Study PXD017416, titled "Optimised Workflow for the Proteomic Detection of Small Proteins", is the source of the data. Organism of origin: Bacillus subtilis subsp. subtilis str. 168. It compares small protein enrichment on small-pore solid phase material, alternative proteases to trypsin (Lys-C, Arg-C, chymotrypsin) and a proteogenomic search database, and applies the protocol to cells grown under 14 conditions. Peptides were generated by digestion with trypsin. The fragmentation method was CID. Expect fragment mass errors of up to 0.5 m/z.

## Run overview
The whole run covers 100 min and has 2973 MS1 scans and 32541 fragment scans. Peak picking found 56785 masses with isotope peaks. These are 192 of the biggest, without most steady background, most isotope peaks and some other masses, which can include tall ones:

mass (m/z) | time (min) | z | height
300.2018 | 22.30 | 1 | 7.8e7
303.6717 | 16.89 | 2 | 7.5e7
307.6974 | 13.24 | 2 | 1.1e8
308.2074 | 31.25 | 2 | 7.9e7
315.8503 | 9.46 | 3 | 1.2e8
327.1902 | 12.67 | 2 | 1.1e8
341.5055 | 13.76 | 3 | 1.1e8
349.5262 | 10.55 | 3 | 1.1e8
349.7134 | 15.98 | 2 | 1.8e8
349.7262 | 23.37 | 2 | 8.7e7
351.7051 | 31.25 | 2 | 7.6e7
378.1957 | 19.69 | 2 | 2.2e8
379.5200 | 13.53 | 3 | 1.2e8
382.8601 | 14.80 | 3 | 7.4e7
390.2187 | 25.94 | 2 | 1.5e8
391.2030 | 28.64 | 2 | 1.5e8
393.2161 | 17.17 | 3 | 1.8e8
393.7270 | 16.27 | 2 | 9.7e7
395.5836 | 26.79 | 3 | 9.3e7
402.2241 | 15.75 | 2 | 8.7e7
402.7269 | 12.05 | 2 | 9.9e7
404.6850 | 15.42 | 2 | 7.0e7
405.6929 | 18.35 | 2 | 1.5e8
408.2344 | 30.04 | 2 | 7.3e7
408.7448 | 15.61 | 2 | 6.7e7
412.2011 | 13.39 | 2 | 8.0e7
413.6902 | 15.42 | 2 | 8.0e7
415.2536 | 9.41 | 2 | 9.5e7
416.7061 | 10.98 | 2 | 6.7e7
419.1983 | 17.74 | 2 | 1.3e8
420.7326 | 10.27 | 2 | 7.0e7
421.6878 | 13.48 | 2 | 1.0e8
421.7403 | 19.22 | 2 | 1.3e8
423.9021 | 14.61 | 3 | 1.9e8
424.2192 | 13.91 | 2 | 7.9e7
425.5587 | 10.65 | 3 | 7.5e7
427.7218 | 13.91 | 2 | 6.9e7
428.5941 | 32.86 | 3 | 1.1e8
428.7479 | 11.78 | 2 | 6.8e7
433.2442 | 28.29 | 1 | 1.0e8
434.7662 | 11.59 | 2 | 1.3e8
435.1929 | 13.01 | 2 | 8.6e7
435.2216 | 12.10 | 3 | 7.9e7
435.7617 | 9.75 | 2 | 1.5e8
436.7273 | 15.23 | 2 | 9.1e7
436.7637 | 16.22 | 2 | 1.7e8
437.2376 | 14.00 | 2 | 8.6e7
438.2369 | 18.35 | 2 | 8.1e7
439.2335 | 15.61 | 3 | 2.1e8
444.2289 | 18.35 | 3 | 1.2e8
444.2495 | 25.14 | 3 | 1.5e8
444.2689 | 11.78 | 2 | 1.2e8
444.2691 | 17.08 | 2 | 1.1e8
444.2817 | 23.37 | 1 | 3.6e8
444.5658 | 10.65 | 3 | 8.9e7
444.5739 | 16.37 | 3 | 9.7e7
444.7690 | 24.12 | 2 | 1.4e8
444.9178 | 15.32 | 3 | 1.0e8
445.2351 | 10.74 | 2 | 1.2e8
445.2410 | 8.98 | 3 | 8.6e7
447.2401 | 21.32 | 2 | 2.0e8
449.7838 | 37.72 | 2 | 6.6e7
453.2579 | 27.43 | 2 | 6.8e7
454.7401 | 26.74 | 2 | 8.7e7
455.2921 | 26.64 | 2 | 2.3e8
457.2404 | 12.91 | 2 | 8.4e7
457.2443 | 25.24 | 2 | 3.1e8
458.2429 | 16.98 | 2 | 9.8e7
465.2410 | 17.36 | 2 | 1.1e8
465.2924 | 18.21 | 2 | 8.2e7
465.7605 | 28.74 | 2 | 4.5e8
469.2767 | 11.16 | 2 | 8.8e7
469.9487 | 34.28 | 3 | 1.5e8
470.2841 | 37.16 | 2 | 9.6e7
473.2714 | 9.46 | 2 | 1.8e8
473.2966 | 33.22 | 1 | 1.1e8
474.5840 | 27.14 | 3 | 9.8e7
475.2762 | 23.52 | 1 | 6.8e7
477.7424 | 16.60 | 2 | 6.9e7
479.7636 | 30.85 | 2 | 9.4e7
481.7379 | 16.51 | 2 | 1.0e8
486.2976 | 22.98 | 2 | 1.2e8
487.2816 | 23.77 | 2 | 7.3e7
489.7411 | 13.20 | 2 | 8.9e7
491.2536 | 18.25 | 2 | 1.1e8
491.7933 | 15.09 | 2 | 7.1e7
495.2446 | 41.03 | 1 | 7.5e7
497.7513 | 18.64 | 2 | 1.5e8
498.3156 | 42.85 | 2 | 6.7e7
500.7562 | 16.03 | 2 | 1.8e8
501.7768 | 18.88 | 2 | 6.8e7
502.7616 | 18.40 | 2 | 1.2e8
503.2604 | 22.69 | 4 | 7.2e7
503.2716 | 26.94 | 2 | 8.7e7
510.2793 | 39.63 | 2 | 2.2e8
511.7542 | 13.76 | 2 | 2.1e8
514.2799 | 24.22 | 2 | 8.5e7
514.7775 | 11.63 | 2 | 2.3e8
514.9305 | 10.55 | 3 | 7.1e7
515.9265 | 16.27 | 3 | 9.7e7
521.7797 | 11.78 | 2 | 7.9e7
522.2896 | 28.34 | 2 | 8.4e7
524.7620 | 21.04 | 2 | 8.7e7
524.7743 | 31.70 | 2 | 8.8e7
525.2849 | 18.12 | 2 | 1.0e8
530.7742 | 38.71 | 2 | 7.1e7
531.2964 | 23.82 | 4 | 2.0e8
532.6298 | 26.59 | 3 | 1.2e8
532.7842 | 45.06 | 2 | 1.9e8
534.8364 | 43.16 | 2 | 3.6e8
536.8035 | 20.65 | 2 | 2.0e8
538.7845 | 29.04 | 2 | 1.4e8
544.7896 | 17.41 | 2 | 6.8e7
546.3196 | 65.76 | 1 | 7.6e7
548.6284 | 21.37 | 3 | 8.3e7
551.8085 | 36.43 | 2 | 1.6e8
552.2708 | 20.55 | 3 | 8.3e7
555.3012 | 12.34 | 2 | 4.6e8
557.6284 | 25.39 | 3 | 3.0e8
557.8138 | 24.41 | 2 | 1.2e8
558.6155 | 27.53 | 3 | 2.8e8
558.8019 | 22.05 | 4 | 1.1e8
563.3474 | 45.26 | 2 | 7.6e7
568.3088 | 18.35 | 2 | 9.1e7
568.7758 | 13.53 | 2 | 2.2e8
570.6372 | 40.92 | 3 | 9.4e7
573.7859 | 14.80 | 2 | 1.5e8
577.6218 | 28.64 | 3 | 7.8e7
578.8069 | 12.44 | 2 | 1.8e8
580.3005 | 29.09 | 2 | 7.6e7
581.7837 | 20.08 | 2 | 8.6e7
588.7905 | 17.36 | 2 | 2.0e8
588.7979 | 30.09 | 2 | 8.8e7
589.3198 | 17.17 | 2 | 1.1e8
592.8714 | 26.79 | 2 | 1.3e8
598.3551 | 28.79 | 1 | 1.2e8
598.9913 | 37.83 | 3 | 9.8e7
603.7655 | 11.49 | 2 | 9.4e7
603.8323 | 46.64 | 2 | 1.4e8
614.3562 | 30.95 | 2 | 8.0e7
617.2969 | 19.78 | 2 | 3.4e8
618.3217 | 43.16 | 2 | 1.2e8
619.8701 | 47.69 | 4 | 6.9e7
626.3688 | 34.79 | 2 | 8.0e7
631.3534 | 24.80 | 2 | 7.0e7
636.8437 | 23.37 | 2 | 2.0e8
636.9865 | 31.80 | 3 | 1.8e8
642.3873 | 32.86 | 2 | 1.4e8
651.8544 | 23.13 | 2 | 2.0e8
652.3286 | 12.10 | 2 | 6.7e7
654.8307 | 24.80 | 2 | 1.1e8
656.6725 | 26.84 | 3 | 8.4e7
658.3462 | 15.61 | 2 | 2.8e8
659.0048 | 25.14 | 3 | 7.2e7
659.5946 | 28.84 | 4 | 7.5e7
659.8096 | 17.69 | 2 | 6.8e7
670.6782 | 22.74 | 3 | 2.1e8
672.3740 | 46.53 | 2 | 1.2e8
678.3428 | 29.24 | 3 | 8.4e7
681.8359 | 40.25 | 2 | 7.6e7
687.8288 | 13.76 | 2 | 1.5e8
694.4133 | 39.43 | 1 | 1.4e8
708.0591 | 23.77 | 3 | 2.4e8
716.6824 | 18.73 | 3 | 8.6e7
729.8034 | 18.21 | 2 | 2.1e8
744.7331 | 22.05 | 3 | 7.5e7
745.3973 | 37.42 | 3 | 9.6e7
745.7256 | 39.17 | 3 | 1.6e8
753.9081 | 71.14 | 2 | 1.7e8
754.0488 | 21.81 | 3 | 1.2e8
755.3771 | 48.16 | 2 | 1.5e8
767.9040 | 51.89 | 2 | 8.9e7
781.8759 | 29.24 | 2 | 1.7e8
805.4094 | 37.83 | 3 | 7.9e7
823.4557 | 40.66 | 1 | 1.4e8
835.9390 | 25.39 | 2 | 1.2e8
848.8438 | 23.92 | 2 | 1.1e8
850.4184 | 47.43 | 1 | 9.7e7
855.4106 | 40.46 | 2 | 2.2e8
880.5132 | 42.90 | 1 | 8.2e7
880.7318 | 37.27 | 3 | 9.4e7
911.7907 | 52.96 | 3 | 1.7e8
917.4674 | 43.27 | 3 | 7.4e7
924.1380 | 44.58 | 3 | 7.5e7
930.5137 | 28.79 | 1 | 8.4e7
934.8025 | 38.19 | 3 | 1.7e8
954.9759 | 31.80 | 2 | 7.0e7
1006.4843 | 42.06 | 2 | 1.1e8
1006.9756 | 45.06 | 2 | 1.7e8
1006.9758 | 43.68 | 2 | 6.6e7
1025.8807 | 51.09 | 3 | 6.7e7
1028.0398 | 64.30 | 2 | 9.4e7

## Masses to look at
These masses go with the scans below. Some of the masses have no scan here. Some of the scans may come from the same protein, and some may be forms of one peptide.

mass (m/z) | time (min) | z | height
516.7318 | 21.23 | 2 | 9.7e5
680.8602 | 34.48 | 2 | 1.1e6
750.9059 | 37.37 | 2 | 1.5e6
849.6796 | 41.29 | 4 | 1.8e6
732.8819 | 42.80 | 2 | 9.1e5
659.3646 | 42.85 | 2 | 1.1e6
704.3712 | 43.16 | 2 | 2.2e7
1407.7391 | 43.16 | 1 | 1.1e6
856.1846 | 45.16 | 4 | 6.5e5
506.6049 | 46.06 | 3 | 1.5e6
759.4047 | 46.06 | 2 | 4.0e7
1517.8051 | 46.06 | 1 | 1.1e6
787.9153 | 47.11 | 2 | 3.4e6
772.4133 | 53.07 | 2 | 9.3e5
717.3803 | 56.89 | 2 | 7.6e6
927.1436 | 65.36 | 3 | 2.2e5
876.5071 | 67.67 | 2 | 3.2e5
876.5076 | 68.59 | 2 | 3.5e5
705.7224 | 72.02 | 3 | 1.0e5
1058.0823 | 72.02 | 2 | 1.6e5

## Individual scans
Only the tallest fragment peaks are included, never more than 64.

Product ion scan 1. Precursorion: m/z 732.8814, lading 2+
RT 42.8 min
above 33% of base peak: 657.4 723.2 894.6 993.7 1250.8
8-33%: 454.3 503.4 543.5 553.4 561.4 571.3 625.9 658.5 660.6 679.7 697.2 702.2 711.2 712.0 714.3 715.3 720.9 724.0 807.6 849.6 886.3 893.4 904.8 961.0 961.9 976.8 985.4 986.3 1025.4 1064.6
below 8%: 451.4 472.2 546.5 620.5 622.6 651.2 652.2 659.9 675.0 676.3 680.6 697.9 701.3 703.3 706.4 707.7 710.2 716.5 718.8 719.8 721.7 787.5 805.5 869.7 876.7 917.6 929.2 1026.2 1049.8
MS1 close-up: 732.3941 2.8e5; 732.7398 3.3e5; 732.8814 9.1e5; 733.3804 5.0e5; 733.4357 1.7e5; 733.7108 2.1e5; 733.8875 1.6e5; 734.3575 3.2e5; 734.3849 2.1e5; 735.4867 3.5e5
Fragment ions: 894.6 y7 | 993.7 y8 | 1250.8 y11 | 1064.6 y9 | 807.6 y6 | 553.4 b6-18 | 571.3 b6 | 660.6 y5 | 561.4 y4 | 454.3 b5-18 | 543.5 y4-18 or a6 | 625.9 y11(2+) | 787.5 b8-18 | 472.2 b5 | 805.5 b8
Sequence: TLGEAVSFVE[+57.0215]EVK, possible, 40% or TLGEAVSFVEE[+57.0215]VK, unlikely, 35% or something else, unlikely, 25%
From: Triosephosphate isomerase (tpiA, P27876), if the peptide is right

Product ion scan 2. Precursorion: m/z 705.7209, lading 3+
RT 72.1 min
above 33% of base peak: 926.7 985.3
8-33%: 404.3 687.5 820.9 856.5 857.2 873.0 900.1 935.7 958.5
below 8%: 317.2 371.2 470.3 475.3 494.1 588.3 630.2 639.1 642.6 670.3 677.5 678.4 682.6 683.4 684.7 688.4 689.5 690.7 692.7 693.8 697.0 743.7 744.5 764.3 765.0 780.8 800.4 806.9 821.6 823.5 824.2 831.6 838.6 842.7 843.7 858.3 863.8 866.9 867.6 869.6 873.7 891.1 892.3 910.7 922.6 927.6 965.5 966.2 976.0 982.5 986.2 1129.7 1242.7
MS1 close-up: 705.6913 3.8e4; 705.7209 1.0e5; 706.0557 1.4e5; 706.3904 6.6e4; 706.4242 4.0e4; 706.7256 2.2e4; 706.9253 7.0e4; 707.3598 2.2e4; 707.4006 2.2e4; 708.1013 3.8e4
Fragment ions: 985.3 b19(2+) | 926.7 b18-18(2+) | 856.5 b16(2+) or y8-17 | 404.3 y4 | 900.1 b17(2+) | 873.0 y16(2+) | 935.7 b18(2+) | 820.9 b15(2+) | 958.5 y18(2+) | 744.5 y7 | 823.5 y15(2+) | 588.3 y6 | 982.5 b10 | 630.2 b6 | 1129.7 b11 | 475.3 y5 | 922.6 y17(2+) | 1242.7 b12 | 371.2 b4 | 470.3 b5 | 317.2 y3
Sequence: AEAVVC[+57.0215]APALFLEK[+27.9949]LASAVK, probable, 90%
From: Triosephosphate isomerase (tpiA, P27876)

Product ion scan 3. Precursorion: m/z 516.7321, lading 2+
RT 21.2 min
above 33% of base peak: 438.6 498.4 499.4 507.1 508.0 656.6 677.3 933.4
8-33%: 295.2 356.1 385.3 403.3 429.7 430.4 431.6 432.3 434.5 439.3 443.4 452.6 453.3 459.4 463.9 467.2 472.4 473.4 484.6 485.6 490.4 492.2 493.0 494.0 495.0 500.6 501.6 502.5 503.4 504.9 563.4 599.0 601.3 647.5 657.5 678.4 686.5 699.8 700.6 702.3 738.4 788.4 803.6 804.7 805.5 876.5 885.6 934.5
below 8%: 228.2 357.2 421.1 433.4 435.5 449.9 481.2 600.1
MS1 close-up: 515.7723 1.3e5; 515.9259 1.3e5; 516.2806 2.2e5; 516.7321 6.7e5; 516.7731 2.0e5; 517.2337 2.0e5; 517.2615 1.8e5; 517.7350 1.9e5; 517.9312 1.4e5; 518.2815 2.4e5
Fragment ions: 508.0 parent-18(2+) | 677.3 y5 | 933.4 y8 | 438.6 y7(2+) | 432.3 y3 | 738.4 b7 | 876.5 y7 | 805.5 y6 | 563.4 y4 | 403.3 y6(2+) | 467.2 y8(2+) | 295.2 y2 | 934.5 y8 isotope | 453.3 b5-17 | 678.4 y5 isotope | 788.4 y6-17 | 885.6 b8 | 601.3 b6 | 433.4 y3 isotope | 228.2 b3
Sequence: VGAQNMHFE, confident, 99%
From: Triosephosphate isomerase (tpiA, P27876)

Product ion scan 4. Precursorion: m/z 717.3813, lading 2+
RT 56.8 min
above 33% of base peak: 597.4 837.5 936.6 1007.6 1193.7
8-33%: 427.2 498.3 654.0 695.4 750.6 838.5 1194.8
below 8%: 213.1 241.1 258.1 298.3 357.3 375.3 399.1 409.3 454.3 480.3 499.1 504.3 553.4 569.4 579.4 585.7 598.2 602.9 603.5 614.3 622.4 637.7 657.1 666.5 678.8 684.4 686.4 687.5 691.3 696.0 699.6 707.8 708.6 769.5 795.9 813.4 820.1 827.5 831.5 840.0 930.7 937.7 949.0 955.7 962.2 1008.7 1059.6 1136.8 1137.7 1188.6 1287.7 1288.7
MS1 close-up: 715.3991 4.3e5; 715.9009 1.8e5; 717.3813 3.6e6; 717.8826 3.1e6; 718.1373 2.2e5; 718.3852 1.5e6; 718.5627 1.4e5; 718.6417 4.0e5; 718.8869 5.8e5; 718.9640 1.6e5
Fragment ions: 837.5 y7 | 1193.7 y11 | 1007.6 y9 | 936.6 y8 | 597.4 b6 | 498.3 b5 | 427.2 b4 | 750.6 y6 | 654.0 y12(2+) | 1194.8 y11 isotope | 838.5 y7 isotope | 504.3 y4 | 930.7 b9 | 684.4 b7 | 241.1 b2 | 1287.7 b12 | 1008.7 y9 isotope | 603.5 y5 | 813.4 b8-18 | 1059.6 b10 | 937.7 y8 isotope | 298.3 b3 | 1188.6 b11 | 213.1 a2 | 666.5 b7-18 | 409.3 b4-18 | 357.3 y3-18 | 598.2 b6 isotope | 375.3 y3 | 499.1 b5 isotope | 579.4 b6-18 | 831.5 b8
Sequence: [+26.0157]-TLGEAVSFVEEVK, probable, 90%
From: Triosephosphate isomerase (tpiA, P27876)

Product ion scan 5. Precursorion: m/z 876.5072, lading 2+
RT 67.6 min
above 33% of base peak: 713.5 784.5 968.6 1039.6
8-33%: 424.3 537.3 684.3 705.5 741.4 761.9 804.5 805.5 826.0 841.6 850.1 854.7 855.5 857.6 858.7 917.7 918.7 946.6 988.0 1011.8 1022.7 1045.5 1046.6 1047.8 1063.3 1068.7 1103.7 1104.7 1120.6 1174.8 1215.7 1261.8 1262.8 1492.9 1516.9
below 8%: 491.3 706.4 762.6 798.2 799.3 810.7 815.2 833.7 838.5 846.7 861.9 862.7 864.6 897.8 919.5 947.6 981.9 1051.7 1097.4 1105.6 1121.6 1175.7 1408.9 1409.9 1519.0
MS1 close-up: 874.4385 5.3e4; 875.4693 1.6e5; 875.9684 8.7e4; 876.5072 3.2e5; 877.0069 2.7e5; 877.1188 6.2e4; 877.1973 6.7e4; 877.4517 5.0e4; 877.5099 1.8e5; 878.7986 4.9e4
Fragment ions: 713.5 y7 | 1039.6 b11 | 968.6 b10 | 784.5 y8 | 1022.7 b11-17 | 1068.7 y11 | 705.5 y14-18(2+) | 855.5 b9 | 1215.7 y12 | 424.3 b5 | 684.3 b7 | 537.3 b6 | 1492.9 b16 | 826.0 y17-18(2+) | 741.4 b8 | 1409.9 y14-18 | 1051.7 y11-17 | 838.5 b9-17
Sequence: [+26.0157]-GGLAVLFGNLAPDGAIIK, possible, 40% or something else, possible, 60%
From: Dihydroxy-acid dehydratase (ilvD, P51785), if the peptide is right

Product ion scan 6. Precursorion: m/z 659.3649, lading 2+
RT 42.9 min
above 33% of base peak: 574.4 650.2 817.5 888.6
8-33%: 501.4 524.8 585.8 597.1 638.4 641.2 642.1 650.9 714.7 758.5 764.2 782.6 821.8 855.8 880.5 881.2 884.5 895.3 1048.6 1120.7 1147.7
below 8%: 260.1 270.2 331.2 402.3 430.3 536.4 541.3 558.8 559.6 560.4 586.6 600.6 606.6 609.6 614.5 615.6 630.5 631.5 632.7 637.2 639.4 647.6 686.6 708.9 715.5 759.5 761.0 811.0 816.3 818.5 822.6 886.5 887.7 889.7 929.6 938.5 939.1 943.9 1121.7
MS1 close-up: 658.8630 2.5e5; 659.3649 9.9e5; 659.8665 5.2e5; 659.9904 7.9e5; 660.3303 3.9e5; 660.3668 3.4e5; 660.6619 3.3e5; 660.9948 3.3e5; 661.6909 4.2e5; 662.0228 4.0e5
Fragment ions: 574.4 y10(2+) | 817.5 y7 | 650.2 parent-18(2+) | 888.6 y8 | 1048.6 y9 | 501.4 b5 | 524.8 y9(2+) | 782.6 b8 | 1147.7 y10 | 536.4 y4 | 818.5 y7 isotope | 402.3 a4 | 430.3 b4 | 631.5 y5-18 | 270.2 b3 | 929.6 b9 | 889.7 y8 isotope
Sequence: AVVC[+57.0215]APALFLEK, confident, 99%
From: Triosephosphate isomerase (tpiA, P27876)

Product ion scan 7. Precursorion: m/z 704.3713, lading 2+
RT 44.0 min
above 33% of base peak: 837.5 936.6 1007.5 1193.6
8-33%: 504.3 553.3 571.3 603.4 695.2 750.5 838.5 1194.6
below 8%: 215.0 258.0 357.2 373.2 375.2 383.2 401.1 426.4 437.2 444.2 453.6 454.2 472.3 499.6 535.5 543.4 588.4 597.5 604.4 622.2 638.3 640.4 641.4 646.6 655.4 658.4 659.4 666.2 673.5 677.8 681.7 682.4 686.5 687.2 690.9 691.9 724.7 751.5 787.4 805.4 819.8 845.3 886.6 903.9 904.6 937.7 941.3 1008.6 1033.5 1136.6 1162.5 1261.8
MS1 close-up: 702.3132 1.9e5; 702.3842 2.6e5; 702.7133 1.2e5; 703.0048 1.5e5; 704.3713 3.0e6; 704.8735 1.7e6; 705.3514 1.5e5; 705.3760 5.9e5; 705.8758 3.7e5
Relative to scan 4, this peptide measures about 26.02 Da lighter. The peaks in common include scan 4's y3, y4, y5, y6, y7, y8, y9 and y11. Moved by the same mass: that scan's b5 to 472.3, b6 to 571.3, b7 to 658.4, b8 to 805.4, b9 to 904.6.
Fragment ions: 837.5 y7 | 1193.6 y11 | 936.6 y8 | 1007.5 y9 | 571.3 b6 | 750.5 y6 | 553.3 b6-18 | 504.3 y4 | 838.5 y7 isotope | 1194.6 y11 isotope | 695.2 parent-18(2+) | 603.4 y5 | 454.2 b5-18 | 1261.8 b12 | 937.7 y8 isotope | 658.4 b7 | 1136.6 y10 | 597.5 y11(2+) | 472.3 b5 | 1008.6 y9 isotope | 904.6 b9 | 1162.5 b11 | 640.4 b7-18 | 383.2 b4-18 | 787.4 b8-18 | 375.2 y3 | 805.4 b8 | 357.2 y3-18 | 751.5 y6 isotope | 444.2 a5 | 543.4 a6 | 604.4 y5 isotope | 659.4 b7 isotope | 373.2 a4
Sequence: TLGEAVSFVEEVK, confident, 99%
From: Triosephosphate isomerase (tpiA, P27876)

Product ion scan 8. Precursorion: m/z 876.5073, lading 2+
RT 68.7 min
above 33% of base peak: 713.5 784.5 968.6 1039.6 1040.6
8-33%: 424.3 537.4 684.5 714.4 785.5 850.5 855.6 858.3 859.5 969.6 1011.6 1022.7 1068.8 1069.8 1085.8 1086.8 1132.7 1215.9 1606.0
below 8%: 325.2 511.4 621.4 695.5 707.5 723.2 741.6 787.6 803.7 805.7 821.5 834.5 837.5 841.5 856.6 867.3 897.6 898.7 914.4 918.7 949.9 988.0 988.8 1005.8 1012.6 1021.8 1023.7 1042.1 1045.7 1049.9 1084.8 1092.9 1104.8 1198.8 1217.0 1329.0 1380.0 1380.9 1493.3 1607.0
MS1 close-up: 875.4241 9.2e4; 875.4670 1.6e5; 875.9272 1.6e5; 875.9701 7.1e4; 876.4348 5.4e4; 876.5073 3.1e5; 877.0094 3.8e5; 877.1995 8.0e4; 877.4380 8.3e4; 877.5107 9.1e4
Fragment ions: 713.5 y7 | 1039.6 b11 | 968.6 b10 | 784.5 y8 | 1040.6 b11 isotope | 1068.8 y11 | 969.6 b10 isotope | 714.4 y7 isotope | 1022.7 b11-17 | 855.6 b9 | 537.4 b6 | 1215.9 y12 | 1011.6 y10 | 684.5 b7 | 424.3 b5 | 1606.0 b17 | 1069.8 y11 isotope | 785.5 y8 isotope | 897.6 y9 | 741.6 b8 | 1607.0 b17 isotope | 856.6 b9 isotope | 325.2 b4 | 1012.6 y10 isotope | 837.5 b9-18 | 1217.0 y12 isotope | 1023.7 b11-17 isotope | 898.7 y9 isotope | 695.5 y7-18
Sequence: [+26.0157]-GGLAVLFGNLAPDGAIIK, probable, 90%
From: Dihydroxy-acid dehydratase (ilvD, P51785)

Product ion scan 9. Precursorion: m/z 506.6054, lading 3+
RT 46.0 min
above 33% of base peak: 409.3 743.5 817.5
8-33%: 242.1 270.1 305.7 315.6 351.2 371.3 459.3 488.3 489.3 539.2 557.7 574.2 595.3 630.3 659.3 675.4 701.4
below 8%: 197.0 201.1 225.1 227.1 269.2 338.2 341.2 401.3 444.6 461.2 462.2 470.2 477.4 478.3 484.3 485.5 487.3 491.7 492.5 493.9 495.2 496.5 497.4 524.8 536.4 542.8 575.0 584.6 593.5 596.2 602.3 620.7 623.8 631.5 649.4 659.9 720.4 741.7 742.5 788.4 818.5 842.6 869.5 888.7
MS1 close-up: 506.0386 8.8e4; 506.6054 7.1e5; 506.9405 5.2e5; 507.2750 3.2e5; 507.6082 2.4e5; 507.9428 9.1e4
Relative to scan 6, this peptide measures about 200.08 Da heavier. Shared peaks include that scan's y4, y7, y9(2+) and y10(2+). Shifted by that mass: scan 6's b3 to 470.2 (b5 here), b4 to 630.3 (b6 here), b5 to 701.4 (b7 here).
Fragment ions: 409.3 y7(2+) | 817.5 y7 | 701.4 b7 | 659.3 y12(2+) | 630.3 b6 | 574.2 y10(2+) | 351.2 b7(2+) | 371.3 b4 or y3-18 | 524.8 y9(2+) | 470.2 b5 | 536.4 y4 | 649.4 y5 | 818.5 y7 isotope | 201.1 b2 | 720.4 y6 | 869.5 b9
Sequence: AEAVVC[+57.0215]APALFLEK, confident, 99%
From: Triosephosphate isomerase (tpiA, P27876)

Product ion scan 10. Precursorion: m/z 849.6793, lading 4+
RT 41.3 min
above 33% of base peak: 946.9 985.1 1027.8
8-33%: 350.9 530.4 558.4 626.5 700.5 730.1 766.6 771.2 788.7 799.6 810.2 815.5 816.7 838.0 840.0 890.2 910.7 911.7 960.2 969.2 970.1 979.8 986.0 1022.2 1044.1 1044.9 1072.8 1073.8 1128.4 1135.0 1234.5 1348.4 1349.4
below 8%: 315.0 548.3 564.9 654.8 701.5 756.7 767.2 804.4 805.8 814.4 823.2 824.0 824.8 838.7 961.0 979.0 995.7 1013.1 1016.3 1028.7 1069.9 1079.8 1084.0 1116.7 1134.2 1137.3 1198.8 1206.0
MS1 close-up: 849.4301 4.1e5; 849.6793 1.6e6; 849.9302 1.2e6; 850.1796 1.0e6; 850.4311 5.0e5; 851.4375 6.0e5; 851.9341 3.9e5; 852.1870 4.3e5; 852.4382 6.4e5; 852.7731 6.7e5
Fragment ions: 985.1 y27(3+) | 946.9 y26(3+) | 1027.8 y28(3+) | 700.5 y6 | 1072.8 y20(2+) | 1348.4 b26(2+) | 788.7 b16(2+) | 815.5 y7 | 730.1 y13(2+) or b15-18(2+) | 969.2 b19(2+) | 350.9 y6(2+) | 910.7 y16(2+) | 960.2 y17(2+) or b19-18(2+) | 530.4 y4 | 890.2 y24(3+) | 799.6 b23(3+) | 1044.1 y19(2+) | 1234.5 b24(2+) | 626.5 b12(2+) or y5-17 | 558.4 b6 | 838.0 b17(2+) | 816.7 y7 isotope | 654.8 b13(2+) | 701.5 y6 isotope | 1198.8 b23(2+) | 1134.2 b22(2+) | 1137.3 y21(2+) | 995.7 y18(2+) | 564.9 y10(2+)
Sequence: TGGVQN[+0.9840]GITRHEGPAVVFDSQDEALDGIINRK with an M+1 precursor, probable, 90%
From: Dihydroxy-acid dehydratase (ilvD, P51785)

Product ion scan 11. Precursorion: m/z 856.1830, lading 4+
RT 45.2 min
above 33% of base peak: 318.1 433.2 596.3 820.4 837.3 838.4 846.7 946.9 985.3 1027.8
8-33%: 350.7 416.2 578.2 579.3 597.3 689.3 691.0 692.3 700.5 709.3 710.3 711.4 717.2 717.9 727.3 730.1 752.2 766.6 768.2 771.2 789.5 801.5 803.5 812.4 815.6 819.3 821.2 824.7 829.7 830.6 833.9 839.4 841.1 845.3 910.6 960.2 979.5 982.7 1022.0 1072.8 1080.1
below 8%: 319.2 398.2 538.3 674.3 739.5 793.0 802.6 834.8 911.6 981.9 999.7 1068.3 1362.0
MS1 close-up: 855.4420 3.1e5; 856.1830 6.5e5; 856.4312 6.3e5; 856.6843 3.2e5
Fragment ions: none
Sequence: not identified

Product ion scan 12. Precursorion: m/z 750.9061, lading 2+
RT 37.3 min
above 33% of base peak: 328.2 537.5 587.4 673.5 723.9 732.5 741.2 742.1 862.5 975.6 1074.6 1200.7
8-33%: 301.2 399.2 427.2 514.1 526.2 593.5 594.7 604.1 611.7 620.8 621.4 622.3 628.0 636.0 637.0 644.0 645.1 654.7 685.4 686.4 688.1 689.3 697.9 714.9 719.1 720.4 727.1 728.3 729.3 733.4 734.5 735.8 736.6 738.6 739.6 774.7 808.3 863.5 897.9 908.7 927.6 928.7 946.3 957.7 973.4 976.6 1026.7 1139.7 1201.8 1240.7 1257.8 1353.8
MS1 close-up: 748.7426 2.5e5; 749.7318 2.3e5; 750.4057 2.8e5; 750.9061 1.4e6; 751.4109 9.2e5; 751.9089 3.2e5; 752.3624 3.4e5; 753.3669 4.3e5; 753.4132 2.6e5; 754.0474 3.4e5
Fragment ions: 587.4 y10(2+) | 975.6 y8 | 862.5 y7 | 742.1 parent-18(2+) | 328.2 b3 | 1074.6 y9 | 1200.7 b10 | 673.5 y12(2+) | 399.2 a4 | 621.4 b6-18 | 526.2 b5 | 427.2 b4 | 301.2 y3 | 1201.8 b10 isotope | 1257.8 b11 | 908.7 b8 | 976.6 y8 isotope | 1240.7 b11-17 | 863.5 y7 isotope | 645.1 y11(2+) | 622.3 b6-18 isotope
Sequence: [+26.0157]-EGDVVIIRYEGPK, probable, 85% or something else, unlikely, 15%
From: Dihydroxy-acid dehydratase (ilvD, P51785)

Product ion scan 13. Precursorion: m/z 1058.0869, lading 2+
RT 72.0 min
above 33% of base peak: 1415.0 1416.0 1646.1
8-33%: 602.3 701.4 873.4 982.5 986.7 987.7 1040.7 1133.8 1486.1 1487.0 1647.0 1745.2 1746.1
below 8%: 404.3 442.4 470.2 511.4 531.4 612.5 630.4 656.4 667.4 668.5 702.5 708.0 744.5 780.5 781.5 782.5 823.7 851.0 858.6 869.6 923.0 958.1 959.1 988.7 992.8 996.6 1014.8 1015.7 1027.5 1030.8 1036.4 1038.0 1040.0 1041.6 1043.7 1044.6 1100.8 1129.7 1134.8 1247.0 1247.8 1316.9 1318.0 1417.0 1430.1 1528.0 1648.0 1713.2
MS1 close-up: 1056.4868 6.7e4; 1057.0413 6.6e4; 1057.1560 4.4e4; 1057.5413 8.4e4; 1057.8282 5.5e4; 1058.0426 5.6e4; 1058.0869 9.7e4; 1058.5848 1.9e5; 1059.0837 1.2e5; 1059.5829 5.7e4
The same neutral mass as scan 2, at another charge and at about the same time. Recurring here: scan 2's b5, b6, b10, b11, y4, y7 and y15(2+).
Fragment ions: 1415.0 y13 | 1416.0 y13 isotope | 1646.1 y15 | 1486.1 y14 | 1647.0 y15 isotope | 1133.8 y10 | 1487.0 y14 isotope | 873.4 y16(2+) or y8 | 701.4 b7 | 1745.2 y16 | 986.7 y9 | 1746.1 y16 isotope | 982.5 b10 | 602.3 a6 | 1318.0 y12 | 1134.8 y10 isotope | 630.4 b6 | 1247.0 y11 | 442.4 a5 | 404.3 y4 | 823.7 y15(2+) | 1129.7 b11 | 780.5 b8-18 | 702.5 b7 isotope | 744.5 y7 | 869.6 b9 | 708.0 y13(2+) | 470.2 b5 | 612.5 b6-18 | 1528.0 b14
Sequence: AEAVVC[+57.0215]APALFLEK[+27.9949]LASAVK, likely, 80% or AEAVVC[+57.0215]APALFLEKLAS[+27.9949]AVK, unlikely, 5% or something else, unlikely, 15%
From: Triosephosphate isomerase (tpiA, P27876)

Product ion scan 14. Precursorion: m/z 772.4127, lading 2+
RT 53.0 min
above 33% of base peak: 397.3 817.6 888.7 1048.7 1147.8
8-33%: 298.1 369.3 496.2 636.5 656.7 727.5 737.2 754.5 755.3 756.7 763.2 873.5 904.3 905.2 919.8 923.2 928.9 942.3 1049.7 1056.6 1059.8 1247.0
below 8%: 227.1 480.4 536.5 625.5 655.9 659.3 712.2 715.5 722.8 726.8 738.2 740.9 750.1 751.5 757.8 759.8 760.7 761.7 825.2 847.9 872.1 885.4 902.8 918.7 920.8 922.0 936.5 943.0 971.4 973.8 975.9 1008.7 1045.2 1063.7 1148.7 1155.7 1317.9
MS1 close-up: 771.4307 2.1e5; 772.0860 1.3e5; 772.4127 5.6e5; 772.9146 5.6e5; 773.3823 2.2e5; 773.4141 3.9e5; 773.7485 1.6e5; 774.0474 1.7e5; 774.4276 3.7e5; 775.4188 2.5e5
Against scan 9, this peptide measures about 26.02 Da heavier. Recurring here: scan 9's y4 and y7. Moved by the same mass: scan 9's b2 to 227.1, b5 to 496.2, b6 to 656.7, b7 to 727.5.
Fragment ions: 1048.7 y9 | 1147.8 y10 | 817.6 y7 | 397.3 b4 | 888.7 y8 | 496.2 b5 | 298.1 b3 | 656.7 b6 | 727.5 b7 | 369.3 a4 | 1247.0 y11 | 1049.7 y9 isotope | 227.1 b2 | 1008.7 b10 | 536.5 y4 | 1317.9 y12 | 1148.7 y10 isotope | 1155.7 b11
Sequence: [+26.0157]-AEAVVC[+57.0215]APALFLEK, probable, 85% or something else, unlikely, 15%
From: Triosephosphate isomerase (tpiA, P27876)

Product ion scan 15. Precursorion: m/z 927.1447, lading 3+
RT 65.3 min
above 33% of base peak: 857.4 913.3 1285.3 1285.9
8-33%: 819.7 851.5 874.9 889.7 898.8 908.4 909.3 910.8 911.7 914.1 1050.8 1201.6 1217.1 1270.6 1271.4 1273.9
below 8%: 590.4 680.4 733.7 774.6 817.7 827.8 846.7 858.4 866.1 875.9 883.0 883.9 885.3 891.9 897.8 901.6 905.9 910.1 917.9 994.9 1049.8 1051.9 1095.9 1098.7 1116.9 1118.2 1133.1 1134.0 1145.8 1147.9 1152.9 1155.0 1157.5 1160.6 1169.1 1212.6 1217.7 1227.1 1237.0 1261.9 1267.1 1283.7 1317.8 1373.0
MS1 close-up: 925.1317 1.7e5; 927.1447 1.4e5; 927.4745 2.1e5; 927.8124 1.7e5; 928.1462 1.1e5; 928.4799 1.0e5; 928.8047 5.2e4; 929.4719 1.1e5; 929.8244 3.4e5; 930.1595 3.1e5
Fragment ions: 1285.3 y25(2+) | 857.4 y25(3+) | 1201.6 y23(2+) | 1050.8 y20(2+) | 1273.9 b25(2+) | 874.9 b17(2+) | 1217.1 b24(2+) | 680.4 b7 | 590.4 y5 | 1157.5 y22(2+)
Sequence: [+26.0157]-LAPASDVFIEDLHEAGGVSAALNELSK, likely, 80% or something else, unlikely, 20%
From: Dihydroxy-acid dehydratase (ilvD, P51785), if the peptide is right

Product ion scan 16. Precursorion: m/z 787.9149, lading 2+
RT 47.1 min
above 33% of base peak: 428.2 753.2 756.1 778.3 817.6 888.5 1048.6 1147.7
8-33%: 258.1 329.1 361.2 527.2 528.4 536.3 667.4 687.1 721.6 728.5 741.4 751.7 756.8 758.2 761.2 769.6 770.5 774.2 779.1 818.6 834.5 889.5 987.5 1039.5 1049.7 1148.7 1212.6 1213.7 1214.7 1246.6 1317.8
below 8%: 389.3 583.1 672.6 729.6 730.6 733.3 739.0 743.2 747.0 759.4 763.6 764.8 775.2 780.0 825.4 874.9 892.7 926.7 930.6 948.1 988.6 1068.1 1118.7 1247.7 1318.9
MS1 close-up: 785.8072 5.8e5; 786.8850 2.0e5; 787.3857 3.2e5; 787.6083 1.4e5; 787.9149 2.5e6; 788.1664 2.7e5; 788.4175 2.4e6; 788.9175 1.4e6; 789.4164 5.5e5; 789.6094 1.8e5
Fragment ions: 1048.6 y9 | 1147.7 y10 | 817.6 y7 | 888.5 y8 | 428.2 b4 | 329.1 b3 | 1049.7 y9 isotope | 758.2 b7 | 527.2 b5 | 1148.7 y10 isotope | 1246.6 y11 | 687.1 b6 | 1317.8 y12 | 258.1 b2 | 536.3 y4 | 1039.5 b10 | 818.6 y7 isotope | 889.5 y8 isotope | 528.4 b5 isotope | 389.3 y3 | 1318.9 y12 isotope | 759.4 b7 isotope | 1247.7 y11 isotope
Sequence: [+57.0215]-AEAVVC[+57.0215]APALFLEK, possible, 45% or AE[+57.0215]AVVC[+57.0215]APALFLEK, unlikely, 25% or something else, unlikely, 30%
From: Triosephosphate isomerase (tpiA, P27876), if the peptide is right

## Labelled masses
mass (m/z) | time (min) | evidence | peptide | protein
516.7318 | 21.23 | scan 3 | VGAQNMHFE | tpiA
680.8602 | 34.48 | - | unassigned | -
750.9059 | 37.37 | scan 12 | [+26.0157]-EGDVVIIRYEGPK | ilvD
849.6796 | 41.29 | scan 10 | TGGVQN[+0.9840]GITRHEGPAVVFDSQDEALDGIINRK with an M+1 precursor | ilvD
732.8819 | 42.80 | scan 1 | TLGEAVSFVE[+57.0215]EVK (only a guess) | tpiA, if the peptide is right
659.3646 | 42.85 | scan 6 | AVVC[+57.0215]APALFLEK | tpiA
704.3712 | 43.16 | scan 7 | TLGEAVSFVEEVK | tpiA
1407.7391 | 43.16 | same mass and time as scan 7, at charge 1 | TLGEAVSFVEEVK | tpiA
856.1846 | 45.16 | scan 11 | unassigned | -
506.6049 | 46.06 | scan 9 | AEAVVC[+57.0215]APALFLEK | tpiA
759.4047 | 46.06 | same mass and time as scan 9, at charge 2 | AEAVVC[+57.0215]APALFLEK | tpiA
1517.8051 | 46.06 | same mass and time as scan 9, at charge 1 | AEAVVC[+57.0215]APALFLEK | tpiA
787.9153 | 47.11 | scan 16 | [+57.0215]-AEAVVC[+57.0215]APALFLEK (only a guess) | tpiA, if the peptide is right
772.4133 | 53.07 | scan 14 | [+26.0157]-AEAVVC[+57.0215]APALFLEK | tpiA
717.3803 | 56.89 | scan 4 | [+26.0157]-TLGEAVSFVEEVK | tpiA
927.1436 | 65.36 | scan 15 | [+26.0157]-LAPASDVFIEDLHEAGGVSAALNELSK (uncertain) | ilvD, if the peptide is right
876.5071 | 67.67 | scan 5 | [+26.0157]-GGLAVLFGNLAPDGAIIK (only a guess) | ilvD, if the peptide is right
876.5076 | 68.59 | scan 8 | [+26.0157]-GGLAVLFGNLAPDGAIIK | ilvD
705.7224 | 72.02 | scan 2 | AEAVVC[+57.0215]APALFLEK[+27.9949]LASAVK | tpiA
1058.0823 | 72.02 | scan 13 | AEAVVC[+57.0215]APALFLEK[+27.9949]LASAVK (site uncertain) | tpiA

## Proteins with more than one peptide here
- Scans 2, 3, 4, 6, 7, 9, 13 and 14: 5 peptides of Triosephosphate isomerase (tpiA, P27876). These scans cover residues 15-27, 36-55 and 61-69 of its 253 residues. Scans 1 and 16 may belong here too.
- Scans 8, 10 and 12: 3 peptides of Dihydroxy-acid dehydratase (ilvD, P51785). These scans cover residues 376-425 and 428-440 of its 558 residues. Scans 5 and 15 may belong here too.